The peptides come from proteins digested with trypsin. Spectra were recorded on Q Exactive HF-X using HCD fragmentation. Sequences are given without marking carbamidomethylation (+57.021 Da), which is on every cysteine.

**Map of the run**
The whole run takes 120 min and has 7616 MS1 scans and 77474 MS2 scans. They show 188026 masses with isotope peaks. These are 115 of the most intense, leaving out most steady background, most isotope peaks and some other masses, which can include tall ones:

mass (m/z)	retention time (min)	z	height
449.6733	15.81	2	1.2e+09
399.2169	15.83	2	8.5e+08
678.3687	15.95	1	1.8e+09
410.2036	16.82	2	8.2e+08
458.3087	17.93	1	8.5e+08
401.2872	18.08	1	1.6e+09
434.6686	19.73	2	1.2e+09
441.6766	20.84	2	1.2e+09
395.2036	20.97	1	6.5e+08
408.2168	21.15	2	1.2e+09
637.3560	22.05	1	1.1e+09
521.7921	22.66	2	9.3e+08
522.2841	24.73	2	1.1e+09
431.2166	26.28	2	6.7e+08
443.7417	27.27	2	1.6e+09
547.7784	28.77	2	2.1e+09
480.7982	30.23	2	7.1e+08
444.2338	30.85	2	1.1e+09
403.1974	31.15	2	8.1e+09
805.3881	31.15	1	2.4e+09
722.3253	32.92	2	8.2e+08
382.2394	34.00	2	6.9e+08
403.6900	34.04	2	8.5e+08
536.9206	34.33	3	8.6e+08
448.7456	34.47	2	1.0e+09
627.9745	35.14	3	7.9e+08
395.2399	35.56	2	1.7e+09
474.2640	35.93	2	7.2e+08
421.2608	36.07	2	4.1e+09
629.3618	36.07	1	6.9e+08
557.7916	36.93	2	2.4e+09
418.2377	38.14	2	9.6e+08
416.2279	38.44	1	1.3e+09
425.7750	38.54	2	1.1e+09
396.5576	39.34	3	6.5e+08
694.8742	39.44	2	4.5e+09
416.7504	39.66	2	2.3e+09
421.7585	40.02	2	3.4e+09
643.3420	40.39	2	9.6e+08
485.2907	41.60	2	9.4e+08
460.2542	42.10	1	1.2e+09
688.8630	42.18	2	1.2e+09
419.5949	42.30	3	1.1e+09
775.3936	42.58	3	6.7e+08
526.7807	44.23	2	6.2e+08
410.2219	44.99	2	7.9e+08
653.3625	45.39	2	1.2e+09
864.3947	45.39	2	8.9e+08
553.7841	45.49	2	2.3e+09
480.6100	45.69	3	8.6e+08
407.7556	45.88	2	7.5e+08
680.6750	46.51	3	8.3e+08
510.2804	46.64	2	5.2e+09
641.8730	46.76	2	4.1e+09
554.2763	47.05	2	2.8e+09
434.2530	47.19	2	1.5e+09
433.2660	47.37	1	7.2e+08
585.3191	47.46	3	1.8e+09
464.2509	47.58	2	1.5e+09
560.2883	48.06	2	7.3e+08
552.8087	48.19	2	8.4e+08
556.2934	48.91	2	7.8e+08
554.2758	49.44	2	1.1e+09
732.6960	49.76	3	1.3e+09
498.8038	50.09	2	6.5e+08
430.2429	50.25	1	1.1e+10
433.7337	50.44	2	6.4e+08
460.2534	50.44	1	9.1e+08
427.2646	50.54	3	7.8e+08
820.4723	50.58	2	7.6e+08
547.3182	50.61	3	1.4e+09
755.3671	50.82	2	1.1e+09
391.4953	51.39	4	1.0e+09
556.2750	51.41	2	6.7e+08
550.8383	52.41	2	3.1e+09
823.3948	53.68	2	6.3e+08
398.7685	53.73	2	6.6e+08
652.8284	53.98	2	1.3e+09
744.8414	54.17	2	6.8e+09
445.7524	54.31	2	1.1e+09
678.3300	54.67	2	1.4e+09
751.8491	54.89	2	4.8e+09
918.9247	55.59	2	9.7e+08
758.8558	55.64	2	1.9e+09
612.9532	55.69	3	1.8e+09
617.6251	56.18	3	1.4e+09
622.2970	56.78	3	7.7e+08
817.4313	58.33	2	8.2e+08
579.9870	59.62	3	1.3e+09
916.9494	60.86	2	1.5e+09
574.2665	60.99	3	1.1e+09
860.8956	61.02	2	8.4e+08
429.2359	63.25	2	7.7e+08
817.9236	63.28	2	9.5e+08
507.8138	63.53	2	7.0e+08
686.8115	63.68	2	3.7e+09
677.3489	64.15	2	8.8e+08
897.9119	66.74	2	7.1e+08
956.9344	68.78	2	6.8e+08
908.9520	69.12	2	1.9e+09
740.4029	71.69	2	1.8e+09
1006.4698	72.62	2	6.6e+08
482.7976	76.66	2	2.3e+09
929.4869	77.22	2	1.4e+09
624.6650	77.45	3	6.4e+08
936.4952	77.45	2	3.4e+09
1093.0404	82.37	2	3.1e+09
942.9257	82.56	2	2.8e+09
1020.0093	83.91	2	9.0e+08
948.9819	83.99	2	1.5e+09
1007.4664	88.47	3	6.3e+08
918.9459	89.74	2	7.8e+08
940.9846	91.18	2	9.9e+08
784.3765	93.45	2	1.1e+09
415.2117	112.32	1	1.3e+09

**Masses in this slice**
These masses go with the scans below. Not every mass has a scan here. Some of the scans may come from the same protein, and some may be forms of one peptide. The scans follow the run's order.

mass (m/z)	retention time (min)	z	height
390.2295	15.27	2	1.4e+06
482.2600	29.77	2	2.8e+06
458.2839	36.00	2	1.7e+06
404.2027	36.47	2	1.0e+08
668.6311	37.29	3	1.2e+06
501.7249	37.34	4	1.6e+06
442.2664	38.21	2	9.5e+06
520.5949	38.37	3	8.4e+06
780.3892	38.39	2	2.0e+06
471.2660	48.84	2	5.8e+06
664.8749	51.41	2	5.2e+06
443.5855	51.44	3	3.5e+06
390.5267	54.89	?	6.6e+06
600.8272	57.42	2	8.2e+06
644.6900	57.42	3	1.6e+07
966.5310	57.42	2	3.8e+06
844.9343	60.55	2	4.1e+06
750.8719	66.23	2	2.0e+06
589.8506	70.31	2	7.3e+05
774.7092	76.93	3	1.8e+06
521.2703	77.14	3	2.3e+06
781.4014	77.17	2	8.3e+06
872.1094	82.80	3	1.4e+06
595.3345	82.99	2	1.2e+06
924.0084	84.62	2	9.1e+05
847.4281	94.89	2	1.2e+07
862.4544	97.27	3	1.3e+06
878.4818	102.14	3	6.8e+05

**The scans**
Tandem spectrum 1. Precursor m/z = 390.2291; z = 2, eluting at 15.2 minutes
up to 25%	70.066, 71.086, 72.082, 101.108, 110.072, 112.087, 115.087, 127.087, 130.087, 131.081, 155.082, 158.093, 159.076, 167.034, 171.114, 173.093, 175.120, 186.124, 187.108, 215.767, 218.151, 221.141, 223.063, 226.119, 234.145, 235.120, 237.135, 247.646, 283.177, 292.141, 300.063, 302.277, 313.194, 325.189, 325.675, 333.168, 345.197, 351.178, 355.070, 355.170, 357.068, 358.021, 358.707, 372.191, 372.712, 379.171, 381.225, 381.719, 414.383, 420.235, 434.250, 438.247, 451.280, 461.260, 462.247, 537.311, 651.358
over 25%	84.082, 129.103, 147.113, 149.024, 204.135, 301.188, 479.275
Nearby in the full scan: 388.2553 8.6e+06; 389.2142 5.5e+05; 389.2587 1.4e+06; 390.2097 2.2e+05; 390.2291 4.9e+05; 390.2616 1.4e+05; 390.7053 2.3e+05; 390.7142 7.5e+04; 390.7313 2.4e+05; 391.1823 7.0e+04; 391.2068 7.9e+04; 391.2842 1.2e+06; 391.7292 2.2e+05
Ions assigned:
147.113 → y1 +K
204.135 → y2 +G
301.188 → y3 +P
438.247 → y4 +H
537.311 → y5 +V
651.358 → y6 +N
479.275 → b4
129.103 → y1-H2O
130.087 → y1-NH3
186.124 → y2-H2O
187.108 → y2-NH3
283.177 → y3-H2O
420.235 → y4-H2O
226.119 → b2-NH3
325.189 → b3-NH3
461.260 → b4-H2O
462.247 → b4-NH3
101.108 → a1
451.280 → a4
381.225 → precursor-H2O^2
381.719 → precursor-NH3^2
292.141 → HPG internal
351.178 → NVH internal
70.066 → imm(P)
72.082 → imm(V)
84.082 → imm(K-NH3)
110.072 → imm(H)
Best match: KNVHPGK
Chance of being right: 99%

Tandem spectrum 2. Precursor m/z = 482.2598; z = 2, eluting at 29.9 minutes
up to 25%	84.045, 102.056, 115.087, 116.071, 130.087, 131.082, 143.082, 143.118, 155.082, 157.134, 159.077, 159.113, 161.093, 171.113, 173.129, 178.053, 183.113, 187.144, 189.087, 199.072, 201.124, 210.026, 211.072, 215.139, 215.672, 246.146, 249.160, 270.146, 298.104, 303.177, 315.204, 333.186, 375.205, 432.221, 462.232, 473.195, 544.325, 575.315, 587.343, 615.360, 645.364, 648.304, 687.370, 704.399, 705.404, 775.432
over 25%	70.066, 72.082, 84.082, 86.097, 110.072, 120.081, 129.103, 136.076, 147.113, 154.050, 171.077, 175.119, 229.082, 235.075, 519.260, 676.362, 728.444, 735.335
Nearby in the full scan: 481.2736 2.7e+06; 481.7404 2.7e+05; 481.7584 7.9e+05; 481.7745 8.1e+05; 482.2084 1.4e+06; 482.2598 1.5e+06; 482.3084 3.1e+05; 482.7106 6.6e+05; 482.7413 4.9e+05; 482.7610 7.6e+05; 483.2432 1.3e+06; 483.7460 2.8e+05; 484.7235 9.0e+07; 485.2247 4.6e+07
Ions assigned:
175.119 → y1 +R
333.186 → y3 +TG
462.232 → y4 +E
575.315 → y5 +L
676.362 → y6 +T
775.432 → y7 +V
189.087 → b2 +ST
171.077 → b2-H2O
270.146 → b3-H2O
161.093 → a2
72.082 → imm(V)
84.045 → imm(E-H2O)
86.097 → imm(L/I)
102.056 → imm(E)
Best match: STVTLETGR
Chance of being right: 99%

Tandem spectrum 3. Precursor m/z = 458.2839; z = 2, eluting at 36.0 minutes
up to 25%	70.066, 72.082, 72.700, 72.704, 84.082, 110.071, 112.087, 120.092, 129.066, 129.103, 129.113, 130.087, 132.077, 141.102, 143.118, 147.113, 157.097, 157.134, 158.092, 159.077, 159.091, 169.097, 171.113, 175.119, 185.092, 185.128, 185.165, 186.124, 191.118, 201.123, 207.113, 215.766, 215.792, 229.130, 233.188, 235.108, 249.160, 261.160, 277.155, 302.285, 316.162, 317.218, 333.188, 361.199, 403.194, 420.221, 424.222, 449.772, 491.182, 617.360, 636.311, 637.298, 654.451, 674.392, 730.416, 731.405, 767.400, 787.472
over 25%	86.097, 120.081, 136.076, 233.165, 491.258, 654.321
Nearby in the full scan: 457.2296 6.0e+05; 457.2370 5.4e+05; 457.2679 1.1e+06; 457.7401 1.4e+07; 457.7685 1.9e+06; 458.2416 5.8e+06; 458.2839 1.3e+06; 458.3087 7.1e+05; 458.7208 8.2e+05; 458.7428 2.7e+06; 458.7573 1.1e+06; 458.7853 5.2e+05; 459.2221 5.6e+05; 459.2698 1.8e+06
Ions assigned:
175.119 → y1 +R
617.360 → y5
787.472 → y7 +GI
186.124 → b2 +KG
158.092 → y1-NH3
169.097 → b2-NH3
449.772 → precursor-NH3^2
84.082 → imm(K-NH3)
86.097 → imm(L/I)
112.087 → imm(R-NH3)
129.113 → imm(R)
Best match: KGILELSR
Chance of being right: 85%
Probable second peptide in the scan: FLYASSAR (2+, m/z 457.74): b2 261.160, y3 333.188, y4 420.221, b3 424.222, y5 491.258, y6 654.321, y7 767.400

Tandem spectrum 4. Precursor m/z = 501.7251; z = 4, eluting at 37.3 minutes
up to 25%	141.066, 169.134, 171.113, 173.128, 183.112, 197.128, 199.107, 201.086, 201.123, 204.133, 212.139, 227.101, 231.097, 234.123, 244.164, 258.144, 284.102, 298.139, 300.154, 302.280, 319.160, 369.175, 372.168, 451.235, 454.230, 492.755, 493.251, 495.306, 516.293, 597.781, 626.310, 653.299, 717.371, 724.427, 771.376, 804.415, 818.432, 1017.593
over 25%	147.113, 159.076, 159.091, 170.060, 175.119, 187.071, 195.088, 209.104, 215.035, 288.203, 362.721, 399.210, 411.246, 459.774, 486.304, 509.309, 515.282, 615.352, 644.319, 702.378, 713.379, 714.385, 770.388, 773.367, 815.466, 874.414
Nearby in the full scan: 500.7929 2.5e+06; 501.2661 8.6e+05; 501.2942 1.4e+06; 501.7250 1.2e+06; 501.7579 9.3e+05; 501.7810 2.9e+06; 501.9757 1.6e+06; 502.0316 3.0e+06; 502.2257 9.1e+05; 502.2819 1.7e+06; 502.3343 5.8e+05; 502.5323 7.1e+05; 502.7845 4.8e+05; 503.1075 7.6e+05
Ions assigned:
175.119 → y1 +R
399.210 → y3 +SH
713.379 → y6 +NSL
770.388 → y7 +G
454.230 → y8^2 +H
597.781 → y11^2 +DAT
653.299 → y12-NH3^2
284.102 → b2-NH3
159.091 → imm(W)
Best match: WNFSM[Oxidation]QDATHGNSLSHR
Chance of being right: 90%
Probable second peptide in the scan: GELSEPLTR (2+, m/z 501.27): b2 187.071, b3 300.154, y4 486.304, y6 702.378, y7 815.466

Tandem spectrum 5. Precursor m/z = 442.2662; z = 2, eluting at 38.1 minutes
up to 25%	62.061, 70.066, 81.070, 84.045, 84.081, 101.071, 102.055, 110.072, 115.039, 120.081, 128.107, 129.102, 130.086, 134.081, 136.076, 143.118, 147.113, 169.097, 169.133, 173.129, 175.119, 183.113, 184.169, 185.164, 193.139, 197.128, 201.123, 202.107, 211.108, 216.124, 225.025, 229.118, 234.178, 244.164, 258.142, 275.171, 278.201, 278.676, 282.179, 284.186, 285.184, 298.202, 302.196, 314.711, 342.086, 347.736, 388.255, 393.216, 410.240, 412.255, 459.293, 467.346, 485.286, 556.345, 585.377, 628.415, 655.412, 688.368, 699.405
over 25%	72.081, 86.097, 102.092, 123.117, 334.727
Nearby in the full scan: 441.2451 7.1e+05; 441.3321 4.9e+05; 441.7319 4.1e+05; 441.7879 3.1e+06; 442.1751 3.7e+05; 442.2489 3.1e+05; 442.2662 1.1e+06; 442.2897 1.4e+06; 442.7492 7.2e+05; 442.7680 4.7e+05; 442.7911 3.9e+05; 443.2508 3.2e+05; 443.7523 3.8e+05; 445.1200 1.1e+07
Ions assigned:
147.113 → y1 +K
275.171 → y2 +Q
388.255 → y3 +L
459.293 → y4 +A
556.345 → y5 +P
278.676 → y5^2
655.412 → y6 +V
229.118 → b2 +EV
129.102 → y1-H2O
130.086 → y1-NH3
258.142 → y2-NH3
211.108 → b2-H2O
102.055 → a1
201.123 → a2
282.179 → PAL internal
410.240 → PALQ internal
70.066 → imm(P)
72.081 → imm(V)
84.045 → imm(E-H2O)
84.081 → imm(K-NH3)
86.097 → imm(L/I)
101.071 → imm(Q)
Best match: EVVPALQK
Chance of being right: 95%

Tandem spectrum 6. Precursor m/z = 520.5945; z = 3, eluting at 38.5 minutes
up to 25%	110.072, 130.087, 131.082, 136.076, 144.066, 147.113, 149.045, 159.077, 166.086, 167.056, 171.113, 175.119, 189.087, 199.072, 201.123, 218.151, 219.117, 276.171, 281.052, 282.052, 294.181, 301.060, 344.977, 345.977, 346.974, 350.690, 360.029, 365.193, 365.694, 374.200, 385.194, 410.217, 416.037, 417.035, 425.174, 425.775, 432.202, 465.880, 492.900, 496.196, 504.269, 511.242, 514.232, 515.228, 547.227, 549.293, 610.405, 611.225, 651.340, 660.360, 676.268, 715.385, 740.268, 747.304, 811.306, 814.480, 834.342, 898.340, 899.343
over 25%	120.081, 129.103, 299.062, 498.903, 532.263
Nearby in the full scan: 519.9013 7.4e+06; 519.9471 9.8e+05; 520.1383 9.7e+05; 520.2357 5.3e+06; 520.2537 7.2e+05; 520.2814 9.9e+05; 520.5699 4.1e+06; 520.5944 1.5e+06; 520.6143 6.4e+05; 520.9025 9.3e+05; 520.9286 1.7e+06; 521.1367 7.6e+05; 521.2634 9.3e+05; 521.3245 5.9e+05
Ions assigned:
147.113 → y1 +K
294.181 → y2 +F
651.340 → y5 +ELD
425.174 → b4
129.103 → y1-H2O
130.087 → y1-NH3
276.171 → y2-H2O
199.072 → b2-H2O
511.242 → b9-NH3^2
189.087 → a2
110.072 → imm(H)
120.081 → imm(F)
Best match: DTAHLENKELDFK
Chance of being right: 90%

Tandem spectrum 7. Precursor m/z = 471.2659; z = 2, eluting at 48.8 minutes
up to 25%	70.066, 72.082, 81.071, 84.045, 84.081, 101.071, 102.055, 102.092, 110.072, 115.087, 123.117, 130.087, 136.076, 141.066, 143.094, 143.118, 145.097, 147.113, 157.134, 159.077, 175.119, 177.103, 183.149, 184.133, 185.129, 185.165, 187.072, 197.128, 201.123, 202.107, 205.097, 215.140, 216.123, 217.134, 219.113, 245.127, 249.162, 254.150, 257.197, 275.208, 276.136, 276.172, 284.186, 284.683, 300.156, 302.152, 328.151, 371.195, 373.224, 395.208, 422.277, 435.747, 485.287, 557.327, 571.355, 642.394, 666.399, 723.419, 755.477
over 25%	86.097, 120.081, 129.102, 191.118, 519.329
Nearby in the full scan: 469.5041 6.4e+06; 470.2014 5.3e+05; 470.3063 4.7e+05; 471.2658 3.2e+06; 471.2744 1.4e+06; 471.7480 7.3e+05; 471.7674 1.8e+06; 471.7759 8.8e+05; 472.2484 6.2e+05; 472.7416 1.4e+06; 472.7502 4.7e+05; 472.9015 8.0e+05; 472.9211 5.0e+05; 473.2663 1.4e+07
Ions assigned:
147.113 → y1 +K
275.208 → y2 +K
422.277 → y3 +F
519.329 → y4 +P
666.399 → y5 +F
723.419 → y6 +G
435.747 → y7^2 +F
219.113 → b2 +AF
276.136 → b3 +G
129.102 → y1-H2O
130.087 → y1-NH3
257.197 → y2-H2O
191.118 → a2
177.103 → FG-CO internal
205.097 → FG internal
217.134 → FP-CO internal
245.127 → FP internal
276.172 → FK internal
302.152 → GFP internal
373.224 → PFK internal
70.066 → imm(P)
84.081 → imm(K-NH3)
120.081 → imm(F)
Best match: AFGFPFKK
Chance of being right: 99%

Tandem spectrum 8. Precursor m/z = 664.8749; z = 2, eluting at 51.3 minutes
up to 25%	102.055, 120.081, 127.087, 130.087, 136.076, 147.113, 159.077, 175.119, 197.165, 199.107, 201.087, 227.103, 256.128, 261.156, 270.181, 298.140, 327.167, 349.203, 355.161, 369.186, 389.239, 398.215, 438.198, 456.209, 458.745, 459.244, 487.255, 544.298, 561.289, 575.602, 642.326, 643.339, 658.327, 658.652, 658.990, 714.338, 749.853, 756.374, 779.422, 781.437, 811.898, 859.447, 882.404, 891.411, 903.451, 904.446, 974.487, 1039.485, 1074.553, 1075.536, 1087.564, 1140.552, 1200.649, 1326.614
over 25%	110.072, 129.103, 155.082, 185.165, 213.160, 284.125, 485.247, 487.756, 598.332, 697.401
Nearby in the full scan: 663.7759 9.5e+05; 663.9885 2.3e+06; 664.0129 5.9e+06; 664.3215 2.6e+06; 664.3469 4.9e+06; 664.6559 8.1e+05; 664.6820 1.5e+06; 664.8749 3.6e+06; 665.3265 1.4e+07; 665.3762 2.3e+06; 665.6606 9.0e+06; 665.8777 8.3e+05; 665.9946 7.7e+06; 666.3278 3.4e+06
Ions assigned:
147.113 → y1 +K
389.239 → y3 +LE
561.289 → y5 +GD
859.447 → y8 +NAI
974.487 → y9 +D
1087.564 → y10 +I
1200.649 → y11 +L
129.103 → y1-H2O
130.087 → y1-NH3
102.055 → imm(E)
Best match: KLIDNAIGDLEK
Chance of being right: 90%

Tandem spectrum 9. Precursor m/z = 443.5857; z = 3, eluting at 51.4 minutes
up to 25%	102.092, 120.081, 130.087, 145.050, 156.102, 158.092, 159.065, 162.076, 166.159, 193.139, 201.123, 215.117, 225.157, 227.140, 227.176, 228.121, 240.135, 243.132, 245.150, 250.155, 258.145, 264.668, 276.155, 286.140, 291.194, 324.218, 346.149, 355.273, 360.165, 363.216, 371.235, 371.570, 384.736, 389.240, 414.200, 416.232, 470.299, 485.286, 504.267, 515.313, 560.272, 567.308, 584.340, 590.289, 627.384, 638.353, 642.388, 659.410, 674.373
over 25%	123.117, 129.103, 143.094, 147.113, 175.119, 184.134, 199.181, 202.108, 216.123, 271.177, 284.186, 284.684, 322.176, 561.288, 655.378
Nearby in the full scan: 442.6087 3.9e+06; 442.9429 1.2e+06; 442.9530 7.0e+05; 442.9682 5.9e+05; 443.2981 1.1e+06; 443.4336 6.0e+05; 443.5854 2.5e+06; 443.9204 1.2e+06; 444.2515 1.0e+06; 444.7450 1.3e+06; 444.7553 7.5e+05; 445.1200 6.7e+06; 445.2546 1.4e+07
Same neutral mass as scan 8, in a different charge state and at about the same time. The peaks in common include that scan's y1, y3 and y5.
Ions assigned:
147.113 → y1 +K
276.155 → y2 +E
389.240 → y3 +L
504.267 → y4 +D
561.288 → y5 +G
674.373 → y6 +I
355.273 → b3 +KLI
470.299 → b4 +D
584.340 → b5 +N
655.378 → b6 +A
384.736 → b7^2 +I
129.103 → y1-H2O
130.087 → y1-NH3
258.145 → y2-H2O
225.157 → b2-NH3
227.140 → b4-NH3^2
638.353 → b6-NH3
627.384 → a6
286.140 → IGD internal
414.200 → IDNA internal
Best match: KLIDNAIGDLEK
Chance of being right: 99%

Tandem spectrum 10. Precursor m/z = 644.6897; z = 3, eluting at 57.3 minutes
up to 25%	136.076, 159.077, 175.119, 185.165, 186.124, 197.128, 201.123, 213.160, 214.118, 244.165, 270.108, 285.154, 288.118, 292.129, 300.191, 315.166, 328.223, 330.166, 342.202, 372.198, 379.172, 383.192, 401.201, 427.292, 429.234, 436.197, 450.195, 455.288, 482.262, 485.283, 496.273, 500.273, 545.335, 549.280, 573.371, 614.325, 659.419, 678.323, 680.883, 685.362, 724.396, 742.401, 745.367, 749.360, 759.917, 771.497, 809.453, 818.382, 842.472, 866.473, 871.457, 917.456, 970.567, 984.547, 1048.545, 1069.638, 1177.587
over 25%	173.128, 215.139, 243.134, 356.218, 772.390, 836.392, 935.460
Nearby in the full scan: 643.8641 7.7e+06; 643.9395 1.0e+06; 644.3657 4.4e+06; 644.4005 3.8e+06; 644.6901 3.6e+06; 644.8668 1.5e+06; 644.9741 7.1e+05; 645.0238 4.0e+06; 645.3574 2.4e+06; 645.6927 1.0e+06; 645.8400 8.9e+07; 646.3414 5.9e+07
Ions assigned:
175.119 → y1 +R
842.472 → y8
970.567 → y9 +K
1069.638 → y10 +V
680.883 → y12^2 +YQ
724.396 → y13^2 +S
759.917 → y14^2 +A
809.453 → y15^2 +V
866.473 → y16^2 +N
201.123 → b2 +TV
315.166 → b3 +N
614.325 → b12-NH3^2
173.128 → a2
136.076 → imm(Y)
Best match: TVNVASYQVKPGD[Methyl]VVSVR
Chance of being right: 60%

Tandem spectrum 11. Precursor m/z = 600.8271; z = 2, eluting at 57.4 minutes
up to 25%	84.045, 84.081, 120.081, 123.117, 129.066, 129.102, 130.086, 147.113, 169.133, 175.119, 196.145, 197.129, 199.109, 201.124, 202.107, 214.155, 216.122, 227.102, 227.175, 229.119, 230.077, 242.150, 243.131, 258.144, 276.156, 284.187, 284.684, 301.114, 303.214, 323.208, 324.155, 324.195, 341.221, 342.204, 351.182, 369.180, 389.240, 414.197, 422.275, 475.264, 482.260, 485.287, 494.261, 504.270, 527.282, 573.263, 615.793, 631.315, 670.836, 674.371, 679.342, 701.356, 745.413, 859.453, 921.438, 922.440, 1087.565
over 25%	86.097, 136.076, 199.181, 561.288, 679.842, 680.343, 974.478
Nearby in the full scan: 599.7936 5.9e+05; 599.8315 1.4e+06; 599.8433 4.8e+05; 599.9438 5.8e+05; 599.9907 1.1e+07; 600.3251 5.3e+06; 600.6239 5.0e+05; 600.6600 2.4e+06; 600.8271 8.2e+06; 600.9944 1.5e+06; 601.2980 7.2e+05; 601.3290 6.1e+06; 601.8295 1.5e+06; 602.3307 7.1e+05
Compared with scan 8, the neutral mass is about 128.10 Da lighter. Recurring here: that scan's y1, y3, y5, y8, y9 and y10.
Ions assigned:
147.113 → y1 +K
276.156 → y2 +E
389.240 → y3 +L
504.270 → y4 +D
561.288 → y5 +G
674.371 → y6 +I
745.413 → y7 +A
859.453 → y8 +N
974.478 → y9 +D
1087.565 → y10 +I
227.175 → b2 +LI
342.204 → b3 +D
527.282 → b5 +NA
129.102 → y1-H2O
130.086 → y1-NH3
258.144 → y2-H2O
324.195 → b3-H2O
199.181 → a2
201.124 → ID-CO internal
229.119 → ID internal
230.077 → DN internal
301.114 → DNA internal
414.197 → IDNA internal
84.045 → imm(E-H2O)
84.081 → imm(K-NH3)
86.097 → imm(L/I)
Best match: LIDNAIGDLEK
Chance of being right: 99%
Probable second peptide in the scan: QIVVPPELGYPEGDRK (3+, m/z 599.66): b2 242.150, y2 303.214, b3 341.221, y4 475.264, y6 701.356, y8 921.438

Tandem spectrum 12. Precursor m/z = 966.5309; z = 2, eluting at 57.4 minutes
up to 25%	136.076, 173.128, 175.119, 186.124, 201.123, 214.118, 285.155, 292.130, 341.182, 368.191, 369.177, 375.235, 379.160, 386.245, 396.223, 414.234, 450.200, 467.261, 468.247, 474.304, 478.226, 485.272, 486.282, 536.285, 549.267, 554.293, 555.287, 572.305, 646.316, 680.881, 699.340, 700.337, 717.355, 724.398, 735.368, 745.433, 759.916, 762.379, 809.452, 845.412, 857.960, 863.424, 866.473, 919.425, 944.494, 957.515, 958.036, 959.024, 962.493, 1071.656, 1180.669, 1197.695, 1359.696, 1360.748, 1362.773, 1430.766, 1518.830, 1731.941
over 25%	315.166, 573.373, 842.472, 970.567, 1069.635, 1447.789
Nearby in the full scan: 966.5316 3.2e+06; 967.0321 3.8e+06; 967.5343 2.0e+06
Ions assigned:
375.235 → y3 +SVR[Methyl]
474.304 → y4 +V
573.373 → y5 +V
842.472 → y8 +PGD
970.567 → y9 +K
1069.635 → y10 +V
1197.695 → y11 +Q
1360.748 → y12 +Y
680.881 → y12^2
1447.789 → y13 +S
724.398 → y13^2
1518.830 → y14 +A
759.916 → y14^2
809.452 → y15^2 +V
1731.941 → y16 +N
866.473 → y16^2
201.123 → b2 +TV
315.166 → b3 +N
414.234 → b4 +V
485.272 → b5 +A
572.305 → b6 +S
735.368 → b7 +Y
863.424 → b8 +Q
962.493 → b9 +V
1359.696 → b13
1180.669 → y11-NH3
1430.766 → y13-NH3
857.960 → y16-NH3^2
396.223 → b4-H2O
467.261 → b5-H2O
468.247 → b5-NH3
554.293 → b6-H2O
717.355 → b7-H2O
845.412 → b8-H2O
173.128 → a2
186.124 → VN-CO internal
214.118 → VN internal
285.155 → NVA internal
292.130 → YQ internal
369.177 → PGDV internal
379.160 → SYQ internal
450.200 → ASYQ internal
478.226 → SYQV internal
136.076 → imm(Y)
Best match: TVNVASYQVKPGDVVSVR[Methyl]
Chance of being right: 30%

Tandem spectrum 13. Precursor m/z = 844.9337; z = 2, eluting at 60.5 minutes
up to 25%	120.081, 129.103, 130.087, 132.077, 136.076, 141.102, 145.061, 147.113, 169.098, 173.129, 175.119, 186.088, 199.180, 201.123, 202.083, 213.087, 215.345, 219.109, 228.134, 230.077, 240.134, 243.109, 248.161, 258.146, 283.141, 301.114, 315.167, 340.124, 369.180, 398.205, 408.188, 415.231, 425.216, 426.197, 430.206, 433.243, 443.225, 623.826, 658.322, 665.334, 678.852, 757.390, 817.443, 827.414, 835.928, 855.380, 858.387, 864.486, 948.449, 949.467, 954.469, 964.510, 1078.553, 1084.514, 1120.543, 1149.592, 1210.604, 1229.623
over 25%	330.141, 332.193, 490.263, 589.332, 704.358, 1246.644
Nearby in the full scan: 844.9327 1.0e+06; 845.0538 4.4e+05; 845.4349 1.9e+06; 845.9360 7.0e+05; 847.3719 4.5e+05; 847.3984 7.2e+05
Ions assigned:
147.113 → y1 +K
248.161 → y2 +T
433.243 → y5 +GGA
490.263 → y6 +G
589.332 → y7 +V
704.358 → y8 +D
817.443 → y9 +L
964.510 → y10 +F
1078.553 → y11 +N
1149.592 → y12 +A
1246.644 → y13 +P
623.826 → y13^2
201.123 → b2 +LS
258.146 → b3 +G
315.167 → b4 +G
443.225 → b5 +Q
129.103 → y1-H2O
130.087 → y1-NH3
415.231 → y5-H2O
1229.623 → y13-NH3
678.852 → y14-H2O^2
240.134 → b3-H2O
425.216 → b5-H2O
426.197 → b5-NH3
173.129 → a2
835.928 → precursor-H2O^2
141.102 → PA-CO internal
145.061 → SG internal
169.098 → PA internal
186.088 → GQ internal
202.083 → SGG internal
243.109 → GGQ internal
283.141 → GQP internal
330.141 → SGGQ internal
430.206 → PANF internal
658.322 → PANFLD internal
120.081 → imm(F)
Best match: LSGGQPANFLDVGGGATK
Chance of being right: 99%

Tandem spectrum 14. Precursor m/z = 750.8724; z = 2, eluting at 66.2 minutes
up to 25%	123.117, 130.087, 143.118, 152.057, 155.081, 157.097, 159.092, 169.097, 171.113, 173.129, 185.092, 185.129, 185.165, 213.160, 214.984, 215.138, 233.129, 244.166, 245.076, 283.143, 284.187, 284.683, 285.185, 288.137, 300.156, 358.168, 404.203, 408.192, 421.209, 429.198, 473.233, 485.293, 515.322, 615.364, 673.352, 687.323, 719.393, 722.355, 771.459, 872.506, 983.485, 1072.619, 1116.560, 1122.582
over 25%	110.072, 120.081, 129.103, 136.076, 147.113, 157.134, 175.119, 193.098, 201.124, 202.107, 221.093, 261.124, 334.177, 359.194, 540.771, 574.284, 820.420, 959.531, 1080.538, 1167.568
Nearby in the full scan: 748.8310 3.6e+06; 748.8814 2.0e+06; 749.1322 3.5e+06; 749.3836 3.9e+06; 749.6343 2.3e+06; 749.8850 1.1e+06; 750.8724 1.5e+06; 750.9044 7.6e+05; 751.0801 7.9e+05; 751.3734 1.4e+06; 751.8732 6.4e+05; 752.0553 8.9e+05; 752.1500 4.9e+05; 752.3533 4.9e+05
Ions assigned:
147.113 → y1 +K
359.194 → y3 +PD
473.233 → y4 +N
574.284 → y5 +T
673.352 → y6 +V
820.420 → y7 +F
983.485 → y8 +Y
1080.538 → y9 +P
540.771 → y9^2
1167.568 → y10 +S
722.355 → y12^2 +YL
221.093 → b2 +GY
334.177 → b3 +L
421.209 → b4 +S
129.103 → y1-H2O
130.087 → y1-NH3
193.098 → a2
157.097 → SP-CO internal
173.129 → LS-CO internal
185.092 → SP internal
201.124 → LS internal
233.129 → PY-CO internal
261.124 → PY internal
408.192 → PYF internal
120.081 → imm(F)
136.076 → imm(Y)
Best match: GYLSPYFVTNPDK
Chance of being right: 99%
Probable second peptide in the scan: AIDEISTGVGNVLGR (2+, m/z 750.90): y1 175.119, b2 185.129, b3 300.156, b4 429.198, y10 959.531, y11 1072.619

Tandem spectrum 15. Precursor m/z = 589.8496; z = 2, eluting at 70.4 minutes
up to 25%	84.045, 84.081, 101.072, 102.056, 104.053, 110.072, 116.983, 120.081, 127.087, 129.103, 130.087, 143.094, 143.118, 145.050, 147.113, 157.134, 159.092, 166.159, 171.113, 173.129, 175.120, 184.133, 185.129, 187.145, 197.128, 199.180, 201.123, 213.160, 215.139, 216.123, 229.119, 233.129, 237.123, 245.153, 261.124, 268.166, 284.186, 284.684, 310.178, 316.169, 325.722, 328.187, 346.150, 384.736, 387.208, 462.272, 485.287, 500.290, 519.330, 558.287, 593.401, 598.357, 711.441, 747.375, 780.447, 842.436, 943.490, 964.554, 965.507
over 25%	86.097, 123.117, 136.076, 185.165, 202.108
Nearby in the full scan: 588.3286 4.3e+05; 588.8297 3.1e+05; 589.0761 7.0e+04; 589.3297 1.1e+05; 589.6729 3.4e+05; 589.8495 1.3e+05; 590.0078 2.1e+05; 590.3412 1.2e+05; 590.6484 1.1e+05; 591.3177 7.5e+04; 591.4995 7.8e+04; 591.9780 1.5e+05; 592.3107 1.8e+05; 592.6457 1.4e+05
Ions assigned:
147.113 → y1 +K
519.330 → y4 +PFK
780.447 → y6 +NF
964.554 → y8 +AL
215.139 → b2 +LT
129.103 → y1-H2O
130.087 → y1-NH3
197.128 → b2-H2O
268.166 → b3-H2O
187.145 → a2
84.081 → imm(K-NH3)
86.097 → imm(L/I)
120.081 → imm(F)
Best match: LTALNFPFKK
Chance of being right: 60%

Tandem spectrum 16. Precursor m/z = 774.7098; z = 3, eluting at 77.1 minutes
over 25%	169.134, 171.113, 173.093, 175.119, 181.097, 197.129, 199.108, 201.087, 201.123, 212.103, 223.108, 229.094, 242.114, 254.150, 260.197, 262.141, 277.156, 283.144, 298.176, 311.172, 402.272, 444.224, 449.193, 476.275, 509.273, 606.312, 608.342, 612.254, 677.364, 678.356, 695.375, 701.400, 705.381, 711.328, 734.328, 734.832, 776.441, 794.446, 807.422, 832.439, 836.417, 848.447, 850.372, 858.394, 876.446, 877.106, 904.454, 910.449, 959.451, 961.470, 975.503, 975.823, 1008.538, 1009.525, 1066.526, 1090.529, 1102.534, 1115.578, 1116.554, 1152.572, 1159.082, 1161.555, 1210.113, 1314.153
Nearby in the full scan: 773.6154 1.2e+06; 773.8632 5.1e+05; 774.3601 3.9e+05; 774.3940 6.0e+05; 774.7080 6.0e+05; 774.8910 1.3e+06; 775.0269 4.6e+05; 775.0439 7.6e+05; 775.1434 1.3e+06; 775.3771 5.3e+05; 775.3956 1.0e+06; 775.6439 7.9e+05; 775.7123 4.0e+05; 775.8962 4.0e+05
Ions assigned:
175.119 → y1 +R
701.400 → y6
832.439 → y7 +M
961.470 → y8 +E
1090.529 → y9 +E
850.372 → b8
1161.555 → b11 +PTL
181.097 → b2-CH4SO
Best match: M[Oxidation]PSAVGYQPTLAEEMGVLQER
Chance of being right: 30%
Other possibilities: MP[Oxidation]SAVGYQPTLAEEMGVLQER [5%]
The peaks do not settle the modification site.

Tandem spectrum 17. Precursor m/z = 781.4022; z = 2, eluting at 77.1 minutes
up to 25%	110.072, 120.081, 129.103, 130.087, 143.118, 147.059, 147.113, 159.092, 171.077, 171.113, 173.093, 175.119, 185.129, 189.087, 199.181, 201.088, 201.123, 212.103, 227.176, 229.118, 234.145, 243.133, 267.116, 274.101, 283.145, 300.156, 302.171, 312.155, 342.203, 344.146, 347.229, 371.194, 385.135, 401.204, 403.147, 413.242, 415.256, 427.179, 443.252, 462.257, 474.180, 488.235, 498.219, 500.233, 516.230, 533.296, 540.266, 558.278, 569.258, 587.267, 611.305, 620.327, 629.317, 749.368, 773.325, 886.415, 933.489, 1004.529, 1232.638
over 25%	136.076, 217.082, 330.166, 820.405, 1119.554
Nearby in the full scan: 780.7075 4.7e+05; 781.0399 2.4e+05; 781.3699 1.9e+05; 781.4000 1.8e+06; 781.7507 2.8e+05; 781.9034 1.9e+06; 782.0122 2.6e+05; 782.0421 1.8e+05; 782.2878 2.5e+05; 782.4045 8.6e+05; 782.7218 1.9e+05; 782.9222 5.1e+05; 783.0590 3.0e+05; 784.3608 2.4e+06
Ions assigned:
147.113 → y1 +K
234.145 → y2 +S
347.229 → y3 +I
462.257 → y4 +D
533.296 → y5 +A
620.327 → y6 +S
749.368 → y7 +E
820.405 → y8 +A
933.489 → y9 +I
1004.529 → y10 +A
1119.554 → y11 +D
1232.638 → y12 +I
217.082 → b2 +SE
330.166 → b3 +L
443.252 → b4 +I
558.278 → b5 +D
629.317 → b6 +A
129.103 → y1-H2O
130.087 → y1-NH3
312.155 → b3-H2O
540.266 → b5-H2O
611.305 → b6-H2O
189.087 → a2
302.171 → a3
415.256 → a4
173.093 → AE-CO internal
185.129 → AI internal
199.181 → LI-CO internal
201.088 → AE internal
201.123 → IS internal
227.176 → LI internal
229.118 → ID internal
243.133 → EL internal
274.101 → SAD internal
300.156 → IDA internal
342.203 → LID internal
371.194 → DAIA internal
401.204 → IAES internal
403.147 → ESAD internal
413.242 → LIDA internal
Best match: SELIDAIAESADISK
Chance of being right: 99%

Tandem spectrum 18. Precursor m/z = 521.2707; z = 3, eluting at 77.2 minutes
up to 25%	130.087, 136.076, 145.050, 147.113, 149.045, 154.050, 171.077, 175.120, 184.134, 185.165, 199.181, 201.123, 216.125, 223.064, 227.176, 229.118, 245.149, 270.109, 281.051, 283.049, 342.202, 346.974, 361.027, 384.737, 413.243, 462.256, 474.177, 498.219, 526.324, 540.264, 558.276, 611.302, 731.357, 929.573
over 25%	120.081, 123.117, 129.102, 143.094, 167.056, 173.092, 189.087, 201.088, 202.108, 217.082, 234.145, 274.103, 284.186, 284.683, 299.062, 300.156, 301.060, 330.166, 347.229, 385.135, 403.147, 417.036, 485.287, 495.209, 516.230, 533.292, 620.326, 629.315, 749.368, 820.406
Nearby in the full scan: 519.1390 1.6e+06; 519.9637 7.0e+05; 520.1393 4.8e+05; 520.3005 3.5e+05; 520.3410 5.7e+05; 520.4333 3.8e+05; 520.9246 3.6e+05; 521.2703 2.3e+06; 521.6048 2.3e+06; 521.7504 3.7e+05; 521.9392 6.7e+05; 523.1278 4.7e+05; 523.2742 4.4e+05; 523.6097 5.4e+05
The same neutral mass as scan 17, in a different charge state and at about the same time. Recurring here: scan 17's y1, y2, y3, y4, y5, y6, y7 and y8.
Ions assigned:
147.113 → y1 +K
234.145 → y2 +S
347.229 → y3 +I
462.256 → y4 +D
533.292 → y5 +A
620.326 → y6 +S
749.368 → y7 +E
820.406 → y8 +A
217.082 → b2 +SE
330.166 → b3 +L
558.276 → b5 +ID
629.315 → b6 +A
129.102 → y1-H2O
130.087 → y1-NH3
731.357 → y7-H2O
540.264 → b5-H2O
611.302 → b6-H2O
189.087 → a2
274.103 → SAD internal
300.156 → IDA internal
342.202 → LID internal
403.147 → ESAD internal
413.243 → LIDA internal
Best match: SELIDAIAESADISK
Chance of being right: 99%

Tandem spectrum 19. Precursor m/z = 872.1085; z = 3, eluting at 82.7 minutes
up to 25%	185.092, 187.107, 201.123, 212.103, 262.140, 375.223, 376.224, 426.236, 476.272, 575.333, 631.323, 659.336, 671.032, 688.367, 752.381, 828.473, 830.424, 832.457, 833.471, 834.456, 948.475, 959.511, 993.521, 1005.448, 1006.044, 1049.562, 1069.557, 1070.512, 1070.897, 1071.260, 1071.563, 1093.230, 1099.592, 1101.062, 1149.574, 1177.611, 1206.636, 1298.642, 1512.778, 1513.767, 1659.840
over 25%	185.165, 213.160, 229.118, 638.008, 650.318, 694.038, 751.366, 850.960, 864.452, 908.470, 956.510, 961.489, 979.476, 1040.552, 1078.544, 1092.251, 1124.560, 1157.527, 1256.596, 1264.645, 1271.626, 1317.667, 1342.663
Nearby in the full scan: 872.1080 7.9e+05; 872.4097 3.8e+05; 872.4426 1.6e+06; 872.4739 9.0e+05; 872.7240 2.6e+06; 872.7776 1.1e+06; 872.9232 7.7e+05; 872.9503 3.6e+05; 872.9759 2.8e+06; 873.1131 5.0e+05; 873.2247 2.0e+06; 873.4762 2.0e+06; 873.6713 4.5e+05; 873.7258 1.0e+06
Ions assigned:
832.457 → y7
961.489 → y8 +E
1124.560 → y9 +Y
1271.626 → y10 +F
1342.663 → y11 +A
1512.778 → y13 +GL
1659.840 → y14 +F
830.424 → y14^2
908.470 → y16^2 +GV
993.521 → y18^2 +GI
Best match: IESNANGIGVFGLAFYENNTDKLK
Chance of being right: 90%

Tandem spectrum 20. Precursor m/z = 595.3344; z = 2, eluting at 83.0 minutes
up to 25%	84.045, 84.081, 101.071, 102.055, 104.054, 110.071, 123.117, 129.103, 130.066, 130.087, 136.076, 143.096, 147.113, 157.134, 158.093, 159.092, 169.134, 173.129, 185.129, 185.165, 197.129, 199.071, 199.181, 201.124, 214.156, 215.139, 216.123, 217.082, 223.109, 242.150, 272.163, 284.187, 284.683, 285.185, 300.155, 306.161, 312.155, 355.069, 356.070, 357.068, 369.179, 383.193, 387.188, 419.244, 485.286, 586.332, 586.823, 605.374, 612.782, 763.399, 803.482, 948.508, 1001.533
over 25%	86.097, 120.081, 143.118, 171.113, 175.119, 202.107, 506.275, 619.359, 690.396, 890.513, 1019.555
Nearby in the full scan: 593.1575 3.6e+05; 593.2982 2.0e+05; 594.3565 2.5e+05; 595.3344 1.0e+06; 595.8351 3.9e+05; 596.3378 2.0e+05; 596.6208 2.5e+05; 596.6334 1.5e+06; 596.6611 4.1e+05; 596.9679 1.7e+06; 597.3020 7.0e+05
Ions assigned:
175.119 → y1 +R
306.161 → y2 +M
419.244 → y3 +I
506.275 → y4 +S
619.359 → y5 +L
690.396 → y6 +A
803.482 → y7 +L
890.513 → y8 +S
1019.555 → y9 +E
171.113 → b2 +GI
300.155 → b3 +E
387.188 → b4 +S
158.093 → y1-NH3
369.179 → b4-H2O
143.118 → a2
272.163 → a3
586.332 → precursor-H2O^2
586.823 → precursor-NH3^2
157.134 → LA-CO internal
173.129 → SL-CO internal
185.129 → LA internal
199.071 → ES-H2O internal
201.124 → SL internal
217.082 → ES internal
84.045 → imm(E-H2O)
86.097 → imm(L/I)
102.055 → imm(E)
104.054 → imm(M)
Best match: GIESLALSIMR
Chance of being right: 99%

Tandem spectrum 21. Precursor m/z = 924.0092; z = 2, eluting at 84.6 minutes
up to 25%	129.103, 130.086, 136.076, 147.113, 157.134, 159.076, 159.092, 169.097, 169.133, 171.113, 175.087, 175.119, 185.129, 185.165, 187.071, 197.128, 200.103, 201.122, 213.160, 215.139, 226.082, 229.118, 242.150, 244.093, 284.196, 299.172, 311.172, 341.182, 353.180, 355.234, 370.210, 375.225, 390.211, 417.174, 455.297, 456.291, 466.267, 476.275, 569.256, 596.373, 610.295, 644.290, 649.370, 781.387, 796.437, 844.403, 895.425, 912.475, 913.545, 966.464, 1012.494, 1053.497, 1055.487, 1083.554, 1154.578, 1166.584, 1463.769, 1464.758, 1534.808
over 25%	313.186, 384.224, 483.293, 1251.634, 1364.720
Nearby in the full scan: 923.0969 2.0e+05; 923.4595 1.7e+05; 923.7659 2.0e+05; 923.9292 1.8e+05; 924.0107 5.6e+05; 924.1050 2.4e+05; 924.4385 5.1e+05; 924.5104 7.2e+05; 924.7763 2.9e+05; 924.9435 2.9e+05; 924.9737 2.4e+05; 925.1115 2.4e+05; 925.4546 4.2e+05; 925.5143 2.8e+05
Ions assigned: nothing assigned
Best match: none found

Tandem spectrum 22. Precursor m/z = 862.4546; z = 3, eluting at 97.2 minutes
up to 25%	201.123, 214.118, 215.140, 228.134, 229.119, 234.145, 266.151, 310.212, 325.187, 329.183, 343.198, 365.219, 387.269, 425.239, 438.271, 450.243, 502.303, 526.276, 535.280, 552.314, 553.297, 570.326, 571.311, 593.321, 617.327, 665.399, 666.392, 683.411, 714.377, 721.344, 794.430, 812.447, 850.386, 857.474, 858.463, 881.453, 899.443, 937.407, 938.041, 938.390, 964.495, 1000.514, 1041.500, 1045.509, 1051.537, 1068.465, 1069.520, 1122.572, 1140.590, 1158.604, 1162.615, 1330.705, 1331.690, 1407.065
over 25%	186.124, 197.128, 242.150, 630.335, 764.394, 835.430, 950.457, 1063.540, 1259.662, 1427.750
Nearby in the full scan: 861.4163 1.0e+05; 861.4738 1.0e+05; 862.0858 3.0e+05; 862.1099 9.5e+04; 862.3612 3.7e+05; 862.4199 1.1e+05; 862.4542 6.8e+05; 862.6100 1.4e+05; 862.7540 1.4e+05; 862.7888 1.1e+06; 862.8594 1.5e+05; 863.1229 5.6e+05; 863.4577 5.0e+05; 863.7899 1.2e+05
Ions assigned:
387.269 → y3 +VIR
502.303 → y4 +D
617.327 → y5 +D
764.394 → y6 +F
835.430 → y7 +A
950.457 → y8 +D
1063.540 → y9 +I
1162.615 → y10 +V
1259.662 → y11 +P
630.335 → y11^2
1330.705 → y12 +A
1427.750 → y13 +P
714.377 → y13^2
242.150 → b2 +LQ
343.198 → b3 +T
570.326 → b5 +IN
683.411 → b6 +I
812.447 → b7 +E
1000.514 → b9 +ST
1158.604 → b11 +SA
325.187 → b3-H2O
438.271 → b4-H2O
552.314 → b5-H2O
553.297 → b5-NH3
665.399 → b6-H2O
666.392 → b6-NH3
794.430 → b7-H2O
1140.590 → b11-H2O
197.128 → PV internal
201.123 → ID-CO internal
215.140 → TI internal
228.134 → IN internal
229.119 → ID internal
266.151 → PAP internal
310.212 → PVI internal
329.183 → TIN internal
365.219 → PAPV internal
425.239 → PVID internal
Best match: LQTINIESTSAPAPVIDAFDDVIR
Chance of being right: 99%

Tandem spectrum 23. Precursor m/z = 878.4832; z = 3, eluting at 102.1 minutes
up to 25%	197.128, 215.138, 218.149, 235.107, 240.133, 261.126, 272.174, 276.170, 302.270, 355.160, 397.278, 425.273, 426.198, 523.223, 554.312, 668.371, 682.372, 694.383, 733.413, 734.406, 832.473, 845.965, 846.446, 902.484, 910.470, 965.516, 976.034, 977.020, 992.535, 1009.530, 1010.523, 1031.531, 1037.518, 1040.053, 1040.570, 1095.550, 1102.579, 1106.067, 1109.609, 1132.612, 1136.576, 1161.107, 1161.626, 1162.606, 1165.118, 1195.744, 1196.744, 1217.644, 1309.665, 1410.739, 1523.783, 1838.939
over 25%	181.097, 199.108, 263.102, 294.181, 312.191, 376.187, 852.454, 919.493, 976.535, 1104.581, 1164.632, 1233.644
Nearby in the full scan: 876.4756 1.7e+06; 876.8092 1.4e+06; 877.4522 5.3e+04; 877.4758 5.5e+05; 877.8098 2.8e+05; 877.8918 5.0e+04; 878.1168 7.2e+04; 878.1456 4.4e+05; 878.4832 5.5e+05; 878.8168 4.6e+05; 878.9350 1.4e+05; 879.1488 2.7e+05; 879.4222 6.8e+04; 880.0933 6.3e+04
Ions assigned: nothing assigned
Best match: unassigned

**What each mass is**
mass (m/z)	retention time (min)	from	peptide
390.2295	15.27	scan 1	KNVHPGK
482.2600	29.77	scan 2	STVTLETGR
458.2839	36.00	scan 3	KGILELSR
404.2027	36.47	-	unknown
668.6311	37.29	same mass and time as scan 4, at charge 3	WNFSM[Oxidation]QDATHGNSLSHR
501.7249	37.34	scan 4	WNFSM[Oxidation]QDATHGNSLSHR
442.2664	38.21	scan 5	EVVPALQK
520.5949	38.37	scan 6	DTAHLENKELDFK
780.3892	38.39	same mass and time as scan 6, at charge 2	DTAHLENKELDFK
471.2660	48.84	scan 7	AFGFPFKK
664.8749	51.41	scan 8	KLIDNAIGDLEK
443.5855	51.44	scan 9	KLIDNAIGDLEK
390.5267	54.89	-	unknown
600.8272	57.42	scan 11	LIDNAIGDLEK
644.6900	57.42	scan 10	TVNVASYQVKPGD[Methyl]VVSVR (uncertain)
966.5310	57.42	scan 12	TVNVASYQVKPGDVVSVR[Methyl] (only a guess)
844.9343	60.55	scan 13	LSGGQPANFLDVGGGATK
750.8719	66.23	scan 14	GYLSPYFVTNPDK
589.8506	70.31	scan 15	LTALNFPFKK (uncertain)
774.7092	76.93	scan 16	M[Oxidation]PSAVGYQPTLAEEMGVLQER (only a guess)
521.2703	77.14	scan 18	SELIDAIAESADISK
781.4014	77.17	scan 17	SELIDAIAESADISK
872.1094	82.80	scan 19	IESNANGIGVFGLAFYENNTDKLK
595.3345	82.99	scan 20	GIESLALSIMR
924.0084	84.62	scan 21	unknown
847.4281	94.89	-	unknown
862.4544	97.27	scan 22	LQTINIESTSAPAPVIDAFDDVIR
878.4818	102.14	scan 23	unknown